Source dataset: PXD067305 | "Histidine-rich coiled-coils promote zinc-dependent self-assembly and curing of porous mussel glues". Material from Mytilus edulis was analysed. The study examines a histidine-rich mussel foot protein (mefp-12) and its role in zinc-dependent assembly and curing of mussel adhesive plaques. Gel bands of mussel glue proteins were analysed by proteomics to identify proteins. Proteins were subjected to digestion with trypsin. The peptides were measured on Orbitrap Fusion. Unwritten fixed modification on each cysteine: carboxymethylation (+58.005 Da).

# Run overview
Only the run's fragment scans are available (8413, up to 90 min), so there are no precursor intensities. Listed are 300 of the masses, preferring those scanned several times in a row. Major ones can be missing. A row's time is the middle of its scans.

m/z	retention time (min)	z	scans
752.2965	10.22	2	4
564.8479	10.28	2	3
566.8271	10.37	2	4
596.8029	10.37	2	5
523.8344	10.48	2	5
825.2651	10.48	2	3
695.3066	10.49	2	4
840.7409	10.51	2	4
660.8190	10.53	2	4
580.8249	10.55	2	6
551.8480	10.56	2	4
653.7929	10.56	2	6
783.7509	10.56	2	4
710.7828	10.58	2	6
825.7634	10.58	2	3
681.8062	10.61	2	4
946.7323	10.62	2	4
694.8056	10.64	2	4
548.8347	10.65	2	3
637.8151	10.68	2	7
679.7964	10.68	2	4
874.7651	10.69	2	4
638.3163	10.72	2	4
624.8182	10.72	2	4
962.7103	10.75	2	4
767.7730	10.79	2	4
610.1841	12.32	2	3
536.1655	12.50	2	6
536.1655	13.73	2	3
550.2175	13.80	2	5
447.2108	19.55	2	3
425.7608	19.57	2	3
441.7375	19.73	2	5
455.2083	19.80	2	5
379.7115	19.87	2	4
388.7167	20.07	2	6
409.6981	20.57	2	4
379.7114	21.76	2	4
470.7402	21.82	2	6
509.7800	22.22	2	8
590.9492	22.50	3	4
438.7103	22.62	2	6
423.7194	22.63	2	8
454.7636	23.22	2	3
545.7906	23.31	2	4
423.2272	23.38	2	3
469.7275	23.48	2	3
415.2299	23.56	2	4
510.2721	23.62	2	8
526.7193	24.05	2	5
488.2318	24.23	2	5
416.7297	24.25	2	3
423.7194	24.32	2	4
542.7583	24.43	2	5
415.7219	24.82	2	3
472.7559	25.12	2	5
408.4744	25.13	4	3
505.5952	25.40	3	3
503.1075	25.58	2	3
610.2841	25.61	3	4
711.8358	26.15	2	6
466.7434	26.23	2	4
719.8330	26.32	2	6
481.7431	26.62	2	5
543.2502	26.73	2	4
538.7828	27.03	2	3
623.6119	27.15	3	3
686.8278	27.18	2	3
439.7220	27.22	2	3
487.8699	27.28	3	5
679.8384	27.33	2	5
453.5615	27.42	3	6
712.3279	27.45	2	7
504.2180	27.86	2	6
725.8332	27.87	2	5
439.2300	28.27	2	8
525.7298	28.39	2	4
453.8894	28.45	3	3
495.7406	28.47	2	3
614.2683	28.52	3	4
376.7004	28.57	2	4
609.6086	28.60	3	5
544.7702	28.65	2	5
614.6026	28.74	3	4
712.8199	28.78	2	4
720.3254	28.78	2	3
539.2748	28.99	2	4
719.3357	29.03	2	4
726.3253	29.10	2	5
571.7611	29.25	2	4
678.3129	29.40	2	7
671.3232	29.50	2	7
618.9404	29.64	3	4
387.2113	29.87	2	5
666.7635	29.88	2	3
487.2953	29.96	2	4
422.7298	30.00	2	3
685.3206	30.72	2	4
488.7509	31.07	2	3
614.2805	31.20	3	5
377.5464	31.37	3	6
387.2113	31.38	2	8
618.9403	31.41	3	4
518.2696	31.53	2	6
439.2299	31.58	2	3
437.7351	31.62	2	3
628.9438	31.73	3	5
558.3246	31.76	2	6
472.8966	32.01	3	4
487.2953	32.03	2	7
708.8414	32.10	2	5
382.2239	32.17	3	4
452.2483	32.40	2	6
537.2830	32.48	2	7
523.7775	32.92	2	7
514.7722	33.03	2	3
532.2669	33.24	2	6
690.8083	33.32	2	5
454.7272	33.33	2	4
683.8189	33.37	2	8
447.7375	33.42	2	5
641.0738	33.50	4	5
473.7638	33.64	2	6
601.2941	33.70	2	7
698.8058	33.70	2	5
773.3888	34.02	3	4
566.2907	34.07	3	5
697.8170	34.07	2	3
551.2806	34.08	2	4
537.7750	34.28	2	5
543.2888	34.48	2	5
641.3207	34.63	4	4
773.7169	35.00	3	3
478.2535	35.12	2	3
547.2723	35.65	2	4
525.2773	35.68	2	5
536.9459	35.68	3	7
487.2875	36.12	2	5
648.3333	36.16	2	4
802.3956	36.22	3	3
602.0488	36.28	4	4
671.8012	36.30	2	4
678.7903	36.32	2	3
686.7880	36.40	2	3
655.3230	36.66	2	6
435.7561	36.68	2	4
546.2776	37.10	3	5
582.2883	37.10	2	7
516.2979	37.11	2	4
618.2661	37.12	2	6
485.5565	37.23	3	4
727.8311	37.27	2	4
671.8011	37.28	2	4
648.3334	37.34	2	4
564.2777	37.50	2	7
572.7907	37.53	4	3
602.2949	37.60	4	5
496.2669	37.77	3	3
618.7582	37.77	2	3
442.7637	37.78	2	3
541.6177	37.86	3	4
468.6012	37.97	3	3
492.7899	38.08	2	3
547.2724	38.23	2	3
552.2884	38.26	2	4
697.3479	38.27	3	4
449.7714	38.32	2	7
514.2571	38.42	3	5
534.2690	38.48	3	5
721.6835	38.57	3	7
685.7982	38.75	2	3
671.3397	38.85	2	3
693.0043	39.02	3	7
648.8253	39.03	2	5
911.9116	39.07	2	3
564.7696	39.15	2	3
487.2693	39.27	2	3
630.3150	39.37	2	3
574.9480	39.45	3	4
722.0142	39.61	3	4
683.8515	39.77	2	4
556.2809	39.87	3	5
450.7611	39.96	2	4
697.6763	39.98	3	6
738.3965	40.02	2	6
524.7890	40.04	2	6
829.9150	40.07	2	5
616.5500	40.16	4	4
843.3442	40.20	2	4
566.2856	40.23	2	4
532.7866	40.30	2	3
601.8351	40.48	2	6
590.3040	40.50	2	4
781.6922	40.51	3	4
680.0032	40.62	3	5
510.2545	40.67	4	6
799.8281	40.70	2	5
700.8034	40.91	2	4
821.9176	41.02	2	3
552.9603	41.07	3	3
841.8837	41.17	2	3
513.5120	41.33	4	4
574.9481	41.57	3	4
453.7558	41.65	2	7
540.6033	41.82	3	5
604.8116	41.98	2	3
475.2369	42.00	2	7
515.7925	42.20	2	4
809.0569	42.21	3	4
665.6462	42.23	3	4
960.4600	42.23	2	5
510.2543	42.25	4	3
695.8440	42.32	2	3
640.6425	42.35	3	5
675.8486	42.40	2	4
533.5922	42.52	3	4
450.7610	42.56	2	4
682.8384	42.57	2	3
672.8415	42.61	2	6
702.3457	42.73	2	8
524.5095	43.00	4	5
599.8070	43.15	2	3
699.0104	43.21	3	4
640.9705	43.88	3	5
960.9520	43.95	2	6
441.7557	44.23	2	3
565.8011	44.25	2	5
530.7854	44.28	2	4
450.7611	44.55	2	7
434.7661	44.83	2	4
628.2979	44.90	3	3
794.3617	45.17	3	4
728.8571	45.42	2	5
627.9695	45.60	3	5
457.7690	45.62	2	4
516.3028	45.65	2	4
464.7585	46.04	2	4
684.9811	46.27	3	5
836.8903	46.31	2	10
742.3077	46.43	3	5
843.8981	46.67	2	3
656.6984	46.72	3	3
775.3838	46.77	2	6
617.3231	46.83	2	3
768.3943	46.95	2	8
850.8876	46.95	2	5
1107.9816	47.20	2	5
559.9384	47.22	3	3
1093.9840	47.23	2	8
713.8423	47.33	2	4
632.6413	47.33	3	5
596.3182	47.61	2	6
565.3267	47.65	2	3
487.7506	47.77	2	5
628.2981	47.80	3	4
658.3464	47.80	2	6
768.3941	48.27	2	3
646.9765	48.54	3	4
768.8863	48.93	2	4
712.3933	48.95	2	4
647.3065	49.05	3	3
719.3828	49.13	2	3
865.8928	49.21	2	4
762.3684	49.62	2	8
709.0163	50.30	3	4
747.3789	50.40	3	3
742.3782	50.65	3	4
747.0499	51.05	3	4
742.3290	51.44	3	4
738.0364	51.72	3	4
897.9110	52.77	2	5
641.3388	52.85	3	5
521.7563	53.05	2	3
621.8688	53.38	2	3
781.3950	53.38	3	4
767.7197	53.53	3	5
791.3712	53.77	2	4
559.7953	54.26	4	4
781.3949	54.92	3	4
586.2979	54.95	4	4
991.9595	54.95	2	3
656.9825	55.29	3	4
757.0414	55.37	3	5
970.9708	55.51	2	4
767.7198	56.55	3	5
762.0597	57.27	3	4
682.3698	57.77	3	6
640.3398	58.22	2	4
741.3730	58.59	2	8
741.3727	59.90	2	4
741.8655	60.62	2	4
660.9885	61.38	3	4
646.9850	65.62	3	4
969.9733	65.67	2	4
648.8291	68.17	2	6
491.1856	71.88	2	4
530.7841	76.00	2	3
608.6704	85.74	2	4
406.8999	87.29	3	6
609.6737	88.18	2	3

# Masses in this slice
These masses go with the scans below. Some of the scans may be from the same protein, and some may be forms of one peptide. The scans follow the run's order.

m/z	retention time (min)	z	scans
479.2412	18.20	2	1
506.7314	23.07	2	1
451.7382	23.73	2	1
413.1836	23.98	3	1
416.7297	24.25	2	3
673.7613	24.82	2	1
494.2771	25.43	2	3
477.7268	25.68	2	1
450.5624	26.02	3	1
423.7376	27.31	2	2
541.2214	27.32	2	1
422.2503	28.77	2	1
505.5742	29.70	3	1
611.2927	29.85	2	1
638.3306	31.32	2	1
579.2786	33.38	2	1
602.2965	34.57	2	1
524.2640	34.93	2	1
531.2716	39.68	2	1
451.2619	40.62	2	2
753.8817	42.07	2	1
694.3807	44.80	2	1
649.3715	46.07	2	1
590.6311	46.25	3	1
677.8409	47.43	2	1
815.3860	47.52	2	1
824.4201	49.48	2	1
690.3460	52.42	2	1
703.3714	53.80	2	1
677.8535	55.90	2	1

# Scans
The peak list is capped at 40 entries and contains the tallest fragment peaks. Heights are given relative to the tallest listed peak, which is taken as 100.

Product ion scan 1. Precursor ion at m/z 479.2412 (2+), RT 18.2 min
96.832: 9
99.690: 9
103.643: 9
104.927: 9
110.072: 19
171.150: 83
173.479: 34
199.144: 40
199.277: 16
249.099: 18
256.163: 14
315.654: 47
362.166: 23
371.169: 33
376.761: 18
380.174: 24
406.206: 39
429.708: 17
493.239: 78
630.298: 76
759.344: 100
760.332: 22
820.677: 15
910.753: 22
Assigned peaks: 110.072 = imm H, 171.150 = a2+, 199.144 = b2+, 315.654 = y6++, 371.169 = y7-H2O++, 380.174 = y7++, 406.206 = y4+, 429.708 = y8++, 493.239 = y5+, 630.298 = y6+, 759.344 = y7+
Hits:
- VVEHSSGSR (very strong)

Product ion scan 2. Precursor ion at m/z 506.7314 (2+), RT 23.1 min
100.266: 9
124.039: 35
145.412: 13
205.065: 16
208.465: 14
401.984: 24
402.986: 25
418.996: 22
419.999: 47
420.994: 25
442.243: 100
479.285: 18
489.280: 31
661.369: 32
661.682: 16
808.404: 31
Assigned peaks: 205.065 = b2+, 489.280 = y5+, 661.369 = y7+, 808.404 = y8+
Hits:
- GM(+15.99)M(+15.99)TASGLGR (strong)

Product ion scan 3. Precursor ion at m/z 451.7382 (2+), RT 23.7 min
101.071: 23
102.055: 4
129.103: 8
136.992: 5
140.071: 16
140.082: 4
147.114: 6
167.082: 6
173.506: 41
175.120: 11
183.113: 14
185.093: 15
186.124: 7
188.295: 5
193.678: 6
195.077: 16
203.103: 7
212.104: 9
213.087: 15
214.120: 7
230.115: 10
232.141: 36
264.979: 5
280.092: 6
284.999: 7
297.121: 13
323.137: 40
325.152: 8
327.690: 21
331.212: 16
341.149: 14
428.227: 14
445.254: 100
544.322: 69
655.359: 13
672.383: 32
Assigned peaks: 101.071 = imm Q, 102.055 = a1+, 175.120 = y1+, 186.124 = VN-CO internal, 203.103 = a2+, 212.104 = TQ-H2O internal, 213.087 = b2-H2O+, 214.120 = VN internal, 230.115 = TQ internal, 232.141 = y2+, 331.212 = y3+, 341.149 = b3-H2O+, 428.227 = y4-NH3+, 445.254 = y4+, 544.322 = y5+, 655.359 = y6-NH3+, 672.383 = y6+
Hits:
- ETQVNVGR (very strong)

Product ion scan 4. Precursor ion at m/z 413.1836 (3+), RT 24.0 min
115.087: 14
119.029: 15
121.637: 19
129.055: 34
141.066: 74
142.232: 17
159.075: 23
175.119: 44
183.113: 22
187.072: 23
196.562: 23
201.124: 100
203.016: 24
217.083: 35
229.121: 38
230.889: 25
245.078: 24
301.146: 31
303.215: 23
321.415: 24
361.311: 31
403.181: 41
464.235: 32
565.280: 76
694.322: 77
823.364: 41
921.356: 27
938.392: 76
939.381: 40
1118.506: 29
Assigned peaks: 159.075 = a2+, 175.119 = y1+, 187.072 = b2+, 201.124 = DL-CO internal, 217.083 = DE-CO internal, 229.121 = DL internal, 245.078 = DE internal, 303.215 = y2+, 403.181 = y6-H2O++, 464.235 = y3+, 565.280 = y4+, 694.322 = y5+, 823.364 = y6+, 938.392 = y7+
Hits:
- ADLDEETCKR (very strong)

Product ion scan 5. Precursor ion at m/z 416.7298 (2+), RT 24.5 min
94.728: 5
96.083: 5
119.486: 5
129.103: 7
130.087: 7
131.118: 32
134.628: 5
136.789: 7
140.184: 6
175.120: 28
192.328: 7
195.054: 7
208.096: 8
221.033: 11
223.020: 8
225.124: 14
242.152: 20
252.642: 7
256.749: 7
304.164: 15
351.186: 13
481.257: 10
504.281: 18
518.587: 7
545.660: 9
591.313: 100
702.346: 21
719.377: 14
Assigned peaks: 175.120 = y1+, 225.124 = b2-NH3+, 242.152 = b2+, 252.642 = y4++, 304.164 = y2+, 351.186 = y6-H2O++, 504.281 = y4+, 591.313 = y5+, 702.346 = y6-NH3+, 719.377 = y6+
Hits:
- LQSSIER (strong)

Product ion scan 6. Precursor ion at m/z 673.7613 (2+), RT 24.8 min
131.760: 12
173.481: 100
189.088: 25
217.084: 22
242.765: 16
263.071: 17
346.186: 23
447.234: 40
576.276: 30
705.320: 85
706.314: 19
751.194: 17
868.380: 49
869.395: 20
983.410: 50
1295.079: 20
Assigned peaks: 189.088 = a2+, 217.084 = b2+, 263.071 = M(+15.99)D internal, 346.186 = y3+, 447.234 = y4+, 576.276 = y5+, 705.320 = y6+, 868.380 = y7+, 983.410 = y8+
Hits:
- SEM(+15.99)DYEETGNR (very strong)

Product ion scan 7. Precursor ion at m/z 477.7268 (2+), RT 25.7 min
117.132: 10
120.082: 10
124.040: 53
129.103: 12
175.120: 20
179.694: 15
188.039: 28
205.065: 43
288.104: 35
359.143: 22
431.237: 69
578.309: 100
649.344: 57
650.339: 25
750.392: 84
Assigned peaks: 120.082 = imm F, 175.120 = y1+, 205.065 = b2+, 288.104 = b3-H2O+, 359.143 = b4-H2O+, 431.237 = y4+, 578.309 = y5+, 649.344 = y6+, 750.392 = y7+
Hits:
- GM(+15.99)TAFGAQR (very strong)

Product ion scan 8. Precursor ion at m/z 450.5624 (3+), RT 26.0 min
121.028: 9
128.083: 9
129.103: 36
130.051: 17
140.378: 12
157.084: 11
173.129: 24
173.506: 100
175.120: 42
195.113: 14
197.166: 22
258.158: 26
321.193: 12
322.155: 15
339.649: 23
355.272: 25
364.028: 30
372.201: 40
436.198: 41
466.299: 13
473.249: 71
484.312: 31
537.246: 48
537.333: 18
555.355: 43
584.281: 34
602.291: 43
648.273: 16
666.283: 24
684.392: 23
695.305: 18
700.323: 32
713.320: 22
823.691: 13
Assigned peaks: 175.120 = y1+, 258.158 = y2-CH4SO+, 322.155 = y2+, 355.272 = b3+, 372.201 = y3-CH4SO+, 436.198 = y3+, 466.299 = b4-H2O+, 473.249 = y4-CH4SO+, 484.312 = b4+, 537.246 = y4+, 555.355 = b5+, 602.291 = y10-H2O++, 648.273 = y5-H2O+, 666.283 = y5+, 684.392 = b6+
Hits:
- KLLEAEETNM(+15.99)R (very strong)

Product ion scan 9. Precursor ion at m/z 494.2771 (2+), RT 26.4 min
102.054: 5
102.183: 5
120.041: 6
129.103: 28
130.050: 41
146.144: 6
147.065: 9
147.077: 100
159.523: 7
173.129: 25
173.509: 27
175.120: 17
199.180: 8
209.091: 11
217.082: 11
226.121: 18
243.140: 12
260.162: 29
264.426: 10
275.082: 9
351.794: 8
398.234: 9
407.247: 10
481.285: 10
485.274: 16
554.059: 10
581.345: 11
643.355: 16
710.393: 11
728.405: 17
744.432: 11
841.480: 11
Assigned peaks: none
Hits: not identified

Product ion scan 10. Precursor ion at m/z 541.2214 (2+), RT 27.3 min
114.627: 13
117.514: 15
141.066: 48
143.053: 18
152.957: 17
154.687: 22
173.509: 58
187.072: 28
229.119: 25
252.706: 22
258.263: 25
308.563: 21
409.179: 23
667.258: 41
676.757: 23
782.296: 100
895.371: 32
Compared with scan 4, this peptide measures about 156.10 Da lighter. Shared peaks include scan 4's b2+. Moved by the same mass: scan 4's y4+ to 409.179 (y3+ here), y6+ to 667.258 (y5+ here), y7+ to 782.296 (y6+ here).
Assigned peaks: 187.072 = b2+, 229.119 = DL internal, 409.179 = y3+, 667.258 = y5+, 782.296 = y6+, 895.371 = y7+
Hits:
- ADLDEETCK (very strong)

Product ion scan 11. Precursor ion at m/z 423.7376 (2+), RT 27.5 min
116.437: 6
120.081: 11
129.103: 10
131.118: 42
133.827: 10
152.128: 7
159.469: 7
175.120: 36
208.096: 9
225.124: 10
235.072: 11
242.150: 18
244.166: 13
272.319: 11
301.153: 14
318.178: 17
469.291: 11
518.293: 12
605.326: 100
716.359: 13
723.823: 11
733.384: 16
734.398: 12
Relative to scan 5, the neutral mass is about 14.02 Da heavier. The peaks in common include scan 5's b2+ and y1+. Shifted by that mass: that scan's y2+ to 318.178, y4+ to 518.293, y5+ to 605.326, y6+ to 733.384.
Assigned peaks: 175.120 = y1+, 225.124 = b2-NH3+, 242.150 = b2+, 301.153 = y2-NH3+, 318.178 = y2+, 518.293 = y4+, 605.326 = y5+, 716.359 = y6-NH3+, 733.384 = y6+
Hits:
- LQSSIE(+14.02)R (strong)

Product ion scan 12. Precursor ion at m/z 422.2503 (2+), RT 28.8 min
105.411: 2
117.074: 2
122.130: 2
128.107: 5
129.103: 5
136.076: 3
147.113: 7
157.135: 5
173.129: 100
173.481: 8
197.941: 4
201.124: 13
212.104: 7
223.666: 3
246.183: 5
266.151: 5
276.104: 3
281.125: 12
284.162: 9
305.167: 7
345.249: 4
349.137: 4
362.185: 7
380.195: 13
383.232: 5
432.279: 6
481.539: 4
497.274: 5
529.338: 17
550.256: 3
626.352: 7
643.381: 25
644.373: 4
Assigned peaks: 129.103 = y1-H2O+, 147.113 = y1+, 173.129 = a2+, 201.124 = b2+, 212.104 = NP internal, 246.183 = y2+, 266.151 = PSV-H2O internal, 284.162 = PSV internal, 345.249 = y3+, 383.232 = PSVV internal, 432.279 = y4+, 529.338 = y5+, 626.352 = y6-NH3+, 643.381 = y6+
Hits:
- SINPSVVK (very strong)

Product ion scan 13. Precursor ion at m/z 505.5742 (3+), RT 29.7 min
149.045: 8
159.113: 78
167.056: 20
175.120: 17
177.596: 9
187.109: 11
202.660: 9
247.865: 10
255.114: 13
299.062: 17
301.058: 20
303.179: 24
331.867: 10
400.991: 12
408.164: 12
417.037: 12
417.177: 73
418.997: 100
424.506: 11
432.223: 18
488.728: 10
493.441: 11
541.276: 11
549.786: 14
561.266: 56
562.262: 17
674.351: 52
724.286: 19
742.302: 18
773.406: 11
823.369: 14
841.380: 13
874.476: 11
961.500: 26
Assigned peaks: 159.113 = a2+, 175.120 = y1+, 187.109 = b2+, 303.179 = y2+, 432.223 = y3+, 541.276 = y9-NH3++, 549.786 = y9++, 561.266 = y4+, 674.351 = y5+, 724.286 = b7-H2O+, 742.302 = b7+, 823.369 = b8-H2O+, 841.380 = b8+, 874.476 = y7+, 961.500 = y8+
Hits:
- SVDDHSTVLEEQR (very strong)

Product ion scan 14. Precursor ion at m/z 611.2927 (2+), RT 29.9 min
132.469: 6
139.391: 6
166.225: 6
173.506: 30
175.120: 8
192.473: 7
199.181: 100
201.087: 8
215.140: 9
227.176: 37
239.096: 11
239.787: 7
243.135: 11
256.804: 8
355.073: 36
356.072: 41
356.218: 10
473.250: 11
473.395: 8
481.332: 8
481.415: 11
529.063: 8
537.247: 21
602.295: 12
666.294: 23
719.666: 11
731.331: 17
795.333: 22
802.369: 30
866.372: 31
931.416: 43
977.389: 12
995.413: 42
Against scan 8, this peptide measures about 128.09 Da lighter. Recurring here: that scan's y1+, y4+ and y5+. Moved by the same mass: that scan's b3+ to 227.176 (b2+ here), b4+ to 356.218 (b3+ here).
Assigned peaks: 175.120 = y1+, 199.181 = a2+, 201.087 = EA internal, 215.140 = LE-CO internal, 227.176 = b2+, 243.135 = LE internal, 356.218 = b3+, 473.250 = y4-CH4SO+, 537.247 = y4+, 602.295 = prec-H2O++, 666.294 = y5+, 731.331 = y6-CH4SO+, 795.333 = y6+, 802.369 = y7-CH4SO+, 866.372 = y7+, 931.416 = y8-CH4SO+, 995.413 = y8+
Hits:
- LLEAEETNM(+15.99)R (very strong)

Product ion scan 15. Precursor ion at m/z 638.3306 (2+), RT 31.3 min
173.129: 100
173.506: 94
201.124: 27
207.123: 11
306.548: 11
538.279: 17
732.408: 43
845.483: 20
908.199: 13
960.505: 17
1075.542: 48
Assigned peaks: 173.129 = a2+, 201.124 = b2+, 538.279 = y9++, 732.408 = y6+, 845.483 = y7+, 960.505 = y8+, 1075.542 = y9+
Hits:
- TVDDLSNKIDR (strong)

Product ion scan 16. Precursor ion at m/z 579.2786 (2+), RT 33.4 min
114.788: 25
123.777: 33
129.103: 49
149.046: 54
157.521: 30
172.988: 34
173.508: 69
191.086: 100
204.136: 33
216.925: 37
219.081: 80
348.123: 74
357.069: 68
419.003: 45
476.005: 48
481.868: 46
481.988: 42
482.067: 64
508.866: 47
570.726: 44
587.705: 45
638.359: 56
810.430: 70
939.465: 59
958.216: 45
Assigned peaks: 129.103 = y1-H2O+, 191.086 = a2+, 204.136 = y2+, 219.081 = b2+, 348.123 = b3+, 638.359 = y6+, 810.430 = y8+, 939.465 = y9+
Hits:
- M(+15.99)AETASAYLGK (moderate)

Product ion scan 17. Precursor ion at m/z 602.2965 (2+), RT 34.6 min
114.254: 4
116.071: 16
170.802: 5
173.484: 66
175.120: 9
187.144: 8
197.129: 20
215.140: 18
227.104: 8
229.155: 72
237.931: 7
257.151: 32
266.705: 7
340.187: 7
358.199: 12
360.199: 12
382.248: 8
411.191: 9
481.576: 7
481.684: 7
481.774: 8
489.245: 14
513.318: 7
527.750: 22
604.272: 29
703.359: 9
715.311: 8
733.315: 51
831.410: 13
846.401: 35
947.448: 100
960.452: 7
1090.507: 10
Assigned peaks: 175.120 = y1+, 187.144 = TL-CO internal, 197.129 = TL-H2O internal, 215.140 = TL internal, 229.155 = a2+, 257.151 = b2+, 340.187 = b3-H2O+, 358.199 = b3+, 360.199 = y3+, 489.245 = y4+, 604.272 = y5+, 715.311 = y6-H2O+, 733.315 = y6+, 846.401 = y7+, 947.448 = y8+, 1090.507 = y9+
Hits:
- IE(+14.02)TLEDENAR (strong)

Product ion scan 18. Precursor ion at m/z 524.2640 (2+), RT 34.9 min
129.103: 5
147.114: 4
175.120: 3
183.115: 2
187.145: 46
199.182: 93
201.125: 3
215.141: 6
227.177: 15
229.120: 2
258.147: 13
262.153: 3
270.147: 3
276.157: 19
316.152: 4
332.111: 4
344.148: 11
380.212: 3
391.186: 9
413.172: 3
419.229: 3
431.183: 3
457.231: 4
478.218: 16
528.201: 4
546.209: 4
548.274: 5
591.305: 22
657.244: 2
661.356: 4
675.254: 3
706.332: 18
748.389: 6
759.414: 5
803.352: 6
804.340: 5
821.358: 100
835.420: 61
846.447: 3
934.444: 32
Assigned peaks: 129.103 = y1-H2O+, 147.114 = y1+, 183.115 = LS-H2O internal, 199.182 = a2+, 201.125 = LS internal, 227.177 = b2+, 229.120 = ID internal, 258.147 = y2-H2O+, 276.157 = y2+, 316.152 = DLS internal, 332.111 = SDE internal, 344.148 = IDD internal, 391.186 = y3+, 431.183 = DDLS internal, 457.231 = b4+, 478.218 = y4+, 591.305 = y5+, 706.332 = y6+, 803.352 = y7-H2O+, 804.340 = y7-NH3+, 821.358 = y7+, 934.444 = y8+
Hits:
- IIDDLSDEK (very strong)

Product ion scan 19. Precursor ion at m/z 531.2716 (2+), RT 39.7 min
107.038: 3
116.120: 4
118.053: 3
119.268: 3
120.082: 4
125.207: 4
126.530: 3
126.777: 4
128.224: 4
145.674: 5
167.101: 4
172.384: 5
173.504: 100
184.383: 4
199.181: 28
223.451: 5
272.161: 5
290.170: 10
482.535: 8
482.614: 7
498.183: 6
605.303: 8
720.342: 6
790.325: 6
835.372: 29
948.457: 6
Relative to scan 18, the neutral mass is about 14.02 Da heavier. Shifted by that mass: scan 18's y2+ to 290.170, y6+ to 720.342, y7+ to 835.372, y8+ to 948.457.
Assigned peaks: 199.181 = a2+, 272.161 = y2-H2O+, 290.170 = y2+, 605.303 = y5+, 720.342 = y6+, 835.372 = y7+, 948.457 = y8+
Hits:
- IIDDLSDE(+14.02)K (strong)

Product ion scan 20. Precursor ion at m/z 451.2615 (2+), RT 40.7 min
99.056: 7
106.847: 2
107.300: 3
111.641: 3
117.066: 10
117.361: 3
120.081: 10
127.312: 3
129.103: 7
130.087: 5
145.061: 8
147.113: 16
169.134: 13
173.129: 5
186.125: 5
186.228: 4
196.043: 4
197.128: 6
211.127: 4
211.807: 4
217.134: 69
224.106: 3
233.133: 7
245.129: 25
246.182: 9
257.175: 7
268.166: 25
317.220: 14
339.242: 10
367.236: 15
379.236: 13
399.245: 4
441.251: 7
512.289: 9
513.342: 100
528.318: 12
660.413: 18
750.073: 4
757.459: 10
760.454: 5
Assigned peaks: 117.066 = a2+, 120.081 = imm F, 129.103 = y1-H2O+, 130.087 = y1-NH3+, 145.061 = b2+, 147.113 = y1+, 169.134 = PV-CO internal, 197.128 = PV internal, 217.134 = PF-CO internal, 224.106 = b3-H2O+, 245.129 = PF internal, 246.182 = y2+, 257.175 = y5++, 268.166 = PVA internal, 317.220 = y3+, 367.236 = PVAV internal, 379.236 = y7++, 441.251 = PFPV internal, 512.289 = PFPVA internal, 513.342 = y5+, 660.413 = y6+, 757.459 = y7+
Hits:
- GSPFPVAVK (very strong)

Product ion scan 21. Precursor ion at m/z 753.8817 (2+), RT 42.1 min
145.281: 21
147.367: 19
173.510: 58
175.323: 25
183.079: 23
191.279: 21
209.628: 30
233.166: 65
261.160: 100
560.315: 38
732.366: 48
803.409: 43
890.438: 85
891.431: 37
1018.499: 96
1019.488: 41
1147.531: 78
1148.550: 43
Assigned peaks: 233.166 = a2+, 261.160 = b2+, 560.315 = y5+, 732.366 = y7+, 803.409 = y8+, 890.438 = y9+, 1018.499 = y11+, 1147.531 = y12+
Hits:
- LFVEGASAGDVTQGR (very strong)

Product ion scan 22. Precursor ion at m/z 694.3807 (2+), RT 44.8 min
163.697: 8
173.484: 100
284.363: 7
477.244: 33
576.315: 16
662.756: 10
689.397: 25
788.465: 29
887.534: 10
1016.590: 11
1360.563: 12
Assigned peaks: 477.244 = y5+, 576.315 = y6+, 689.397 = y7+, 788.465 = y8+, 887.534 = y9+
Hits:
- GSINEVVLVGGSTR (strong)

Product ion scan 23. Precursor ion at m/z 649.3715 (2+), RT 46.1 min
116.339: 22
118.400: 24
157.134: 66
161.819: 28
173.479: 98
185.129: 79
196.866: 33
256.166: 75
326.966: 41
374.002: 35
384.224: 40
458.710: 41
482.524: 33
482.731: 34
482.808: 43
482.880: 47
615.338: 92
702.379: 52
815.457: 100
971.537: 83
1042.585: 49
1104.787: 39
Assigned peaks: 157.134 = a2+, 185.129 = b2+, 256.166 = b3+, 384.224 = b5+, 615.338 = y5+, 702.379 = y6+, 815.457 = y7+, 971.537 = y9+, 1042.585 = y10+
Hits:
- ALAAGVISPELEK (very strong)

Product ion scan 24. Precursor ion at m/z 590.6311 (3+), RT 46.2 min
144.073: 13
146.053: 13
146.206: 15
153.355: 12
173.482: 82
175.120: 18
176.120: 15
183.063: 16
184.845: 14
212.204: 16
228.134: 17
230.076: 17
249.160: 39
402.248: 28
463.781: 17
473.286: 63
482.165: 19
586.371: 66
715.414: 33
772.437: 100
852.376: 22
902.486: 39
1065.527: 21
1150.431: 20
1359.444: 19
Assigned peaks: 175.120 = y1+, 228.134 = b2+, 402.248 = y3+, 473.286 = y4+, 586.371 = y5+, 715.414 = y6+, 772.437 = y7+
Hits:
- LNDQLGNNEGELANLR (strong)

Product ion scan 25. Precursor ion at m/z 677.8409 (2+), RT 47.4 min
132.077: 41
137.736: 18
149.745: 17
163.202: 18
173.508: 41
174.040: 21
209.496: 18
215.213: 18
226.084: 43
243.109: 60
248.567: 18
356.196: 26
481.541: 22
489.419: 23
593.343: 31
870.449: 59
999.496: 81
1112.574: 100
Assigned peaks: 226.084 = b2-NH3+, 243.109 = b2+, 356.196 = b3+, 593.343 = y5+, 870.449 = y7+, 999.496 = y8+, 1112.574 = y9+
Hits:
- NQLENYAFTVR (strong)

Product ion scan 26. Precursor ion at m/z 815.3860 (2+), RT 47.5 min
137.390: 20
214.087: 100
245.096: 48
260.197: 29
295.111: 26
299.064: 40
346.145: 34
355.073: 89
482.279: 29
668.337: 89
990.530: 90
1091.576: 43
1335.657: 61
Assigned peaks: 245.096 = M(+15.99)P internal, 260.197 = y2+, 295.111 = b2+, 346.145 = PM(+15.99)T internal, 668.337 = y12++, 990.530 = y9+, 1091.576 = y10+, 1335.657 = y12+
Hits:
- FM(+15.99)PM(+15.99)TPGAYNIDIK (strong)

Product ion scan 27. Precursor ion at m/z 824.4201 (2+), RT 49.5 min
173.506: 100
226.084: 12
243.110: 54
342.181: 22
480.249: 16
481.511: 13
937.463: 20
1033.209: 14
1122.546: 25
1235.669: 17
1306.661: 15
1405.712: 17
Assigned peaks: 226.084 = b2-NH3+, 243.110 = b2+, 342.181 = b3+, 480.249 = y4+, 937.463 = y8+, 1122.546 = y10+, 1306.661 = y12+, 1405.712 = y13+
Hits:
- NQVALNAENTIFDAK (strong)

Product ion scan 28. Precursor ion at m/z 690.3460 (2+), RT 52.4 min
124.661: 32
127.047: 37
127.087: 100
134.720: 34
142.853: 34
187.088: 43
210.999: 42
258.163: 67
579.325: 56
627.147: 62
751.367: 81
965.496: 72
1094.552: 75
Assigned peaks: 258.163 = a2+, 579.325 = y5+, 751.367 = y7+, 965.496 = y9+, 1094.552 = y10+
Hits:
- VWETLGDGEFVK (strong)

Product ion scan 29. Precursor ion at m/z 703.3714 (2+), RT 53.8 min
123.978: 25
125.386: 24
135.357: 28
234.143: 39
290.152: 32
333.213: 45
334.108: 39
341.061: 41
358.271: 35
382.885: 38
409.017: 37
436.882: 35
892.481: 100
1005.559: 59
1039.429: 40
Assigned peaks: 234.143 = y2+, 333.213 = y3+, 334.108 = SDM internal, 892.481 = y8+, 1005.559 = y9+
Hits:
- SGGAQLLSDMIVSK (strong)

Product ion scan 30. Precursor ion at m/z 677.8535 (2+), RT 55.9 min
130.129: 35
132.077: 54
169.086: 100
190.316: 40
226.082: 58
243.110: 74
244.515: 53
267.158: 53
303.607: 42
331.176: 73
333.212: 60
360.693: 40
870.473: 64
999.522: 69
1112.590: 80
Assigned peaks: 226.082 = b2-NH3+, 243.110 = b2+, 333.212 = y3+, 870.473 = y7+, 999.522 = y8+, 1112.590 = y9+
Hits:
- NQLENYIFSVK (strong)

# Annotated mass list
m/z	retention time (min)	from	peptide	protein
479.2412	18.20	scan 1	VVEHSSGSR	Intermediate filament protein (A0A8S3U9G9)
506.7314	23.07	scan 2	GM(+15.99)M(+15.99)TASGLGR	MUR3 (A0A8S3SX75)
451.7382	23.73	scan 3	ETQVNVGR	Cytochrome b561 domain-containing protein (A0A8S3SIF0)
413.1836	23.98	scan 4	ADLDEETCKR	Intermediate filament protein (A0A8S3U9G9)
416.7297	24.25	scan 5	LQSSIER	Intermediate filament protein (A0A8S3U9G9)
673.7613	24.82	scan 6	SEM(+15.99)DYEETGNR	FLNA (A0A8S3RF35)
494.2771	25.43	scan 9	no label	-
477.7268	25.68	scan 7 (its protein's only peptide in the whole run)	GM(+15.99)TAFGAQR	Calponin (A0A8S3TXL1) (rests on one peptide)
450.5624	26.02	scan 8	KLLEAEETNM(+15.99)R	Intermediate filament protein (A0A8S3U9G9)
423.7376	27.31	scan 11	LQSSIE(+14.02)R	Intermediate filament protein (A0A8S3U9G9)
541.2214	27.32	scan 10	ADLDEETCK	Intermediate filament protein (A0A8S3U9G9)
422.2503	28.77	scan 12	SINPSVVK	MUR3 (A0A8S3SX75)
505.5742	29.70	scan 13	SVDDHSTVLEEQR	Cytochrome b561 domain-containing protein (A0A8S3SIF0)
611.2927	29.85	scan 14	LLEAEETNM(+15.99)R	Intermediate filament protein (A0A8S3U9G9)
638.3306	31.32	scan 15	TVDDLSNKIDR	Intermediate filament protein (A0A8S3U9G9)
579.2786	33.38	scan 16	M(+15.99)AETASAYLGK (uncertain)	HSPA1s (A0A8S3PRZ1), if the peptide is right
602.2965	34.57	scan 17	IE(+14.02)TLEDENAR	Intermediate filament protein (A0A8S3U9G9)
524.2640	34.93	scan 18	IIDDLSDEK	Intermediate filament protein (A0A8S3U9G9)
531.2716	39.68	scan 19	IIDDLSDE(+14.02)K	Intermediate filament protein (A0A8S3U9G9)
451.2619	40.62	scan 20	GSPFPVAVK	FLNA (A0A8S3RF35)
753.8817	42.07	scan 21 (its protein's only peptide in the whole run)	LFVEGASAGDVTQGR	CAPN5 (A0A8S3U057) (rests on one peptide)
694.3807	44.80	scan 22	GSINEVVLVGGSTR	HSPA1s (A0A8S3UQK8)
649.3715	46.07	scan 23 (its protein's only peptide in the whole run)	ALAAGVISPELEK	arginine--tRNA ligase (A0A8S3UQL3) (rests on one peptide)
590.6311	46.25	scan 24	LNDQLGNNEGELANLR	Intermediate filament protein (A0A8S3U9G9)
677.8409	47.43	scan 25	NQLENYAFTVR	HSPA1s (A0A8S3PRZ1)
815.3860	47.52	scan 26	FM(+15.99)PM(+15.99)TPGAYNIDIK	FLNA (A0A8S3RF35)
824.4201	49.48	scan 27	NQVALNAENTIFDAK	HSPA1s (A0A8S3UQK8)
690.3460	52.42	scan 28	VWETLGDGEFVK	phosphoenolpyruvate carboxykinase (GTP) (A0A8S3UYT5)
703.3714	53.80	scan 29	SGGAQLLSDMIVSK	Intermediate filament protein (A0A8S3U9G9)
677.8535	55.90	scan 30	NQLENYIFSVK	HSPA1s (A0A8S3UQK8)

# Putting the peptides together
- Scans 1, 4, 5, 8, 10, 11, 14, 15, 17, 18, 19, 24 and 29: 11 peptides of Intermediate filament protein (MEDL_49925, A0A8S3U9G9). These scans cover residues 141-149, 176-202, 205-214, 231-240, 388-394, 425-435 and 437-459 of its 590 residues.
- Scans 2 and 12: 2 peptides of MUR3 (MEDL_36283, A0A8S3SX75). These scans cover residues 175-184 and 492-499 of its 550 residues.
- Scans 3 and 13: 2 peptides of Cytochrome b561 domain-containing protein (MEDL_32161, A0A8S3SIF0). These scans cover residues 281-301 of its 621 residues.
- Scans 6, 20 and 26: 3 peptides of FLNA (MEDL_20938, A0A8S3RF35). These scans cover residues 79-92, 187-195 and 244-254 of its 797 residues.
- Scans 22, 27 and 30: 3 peptides of HSPA1s (MEDL_59874, A0A8S3UQK8). These scans cover residues 365-379, 638-651 and 808-818 of its 907 residues.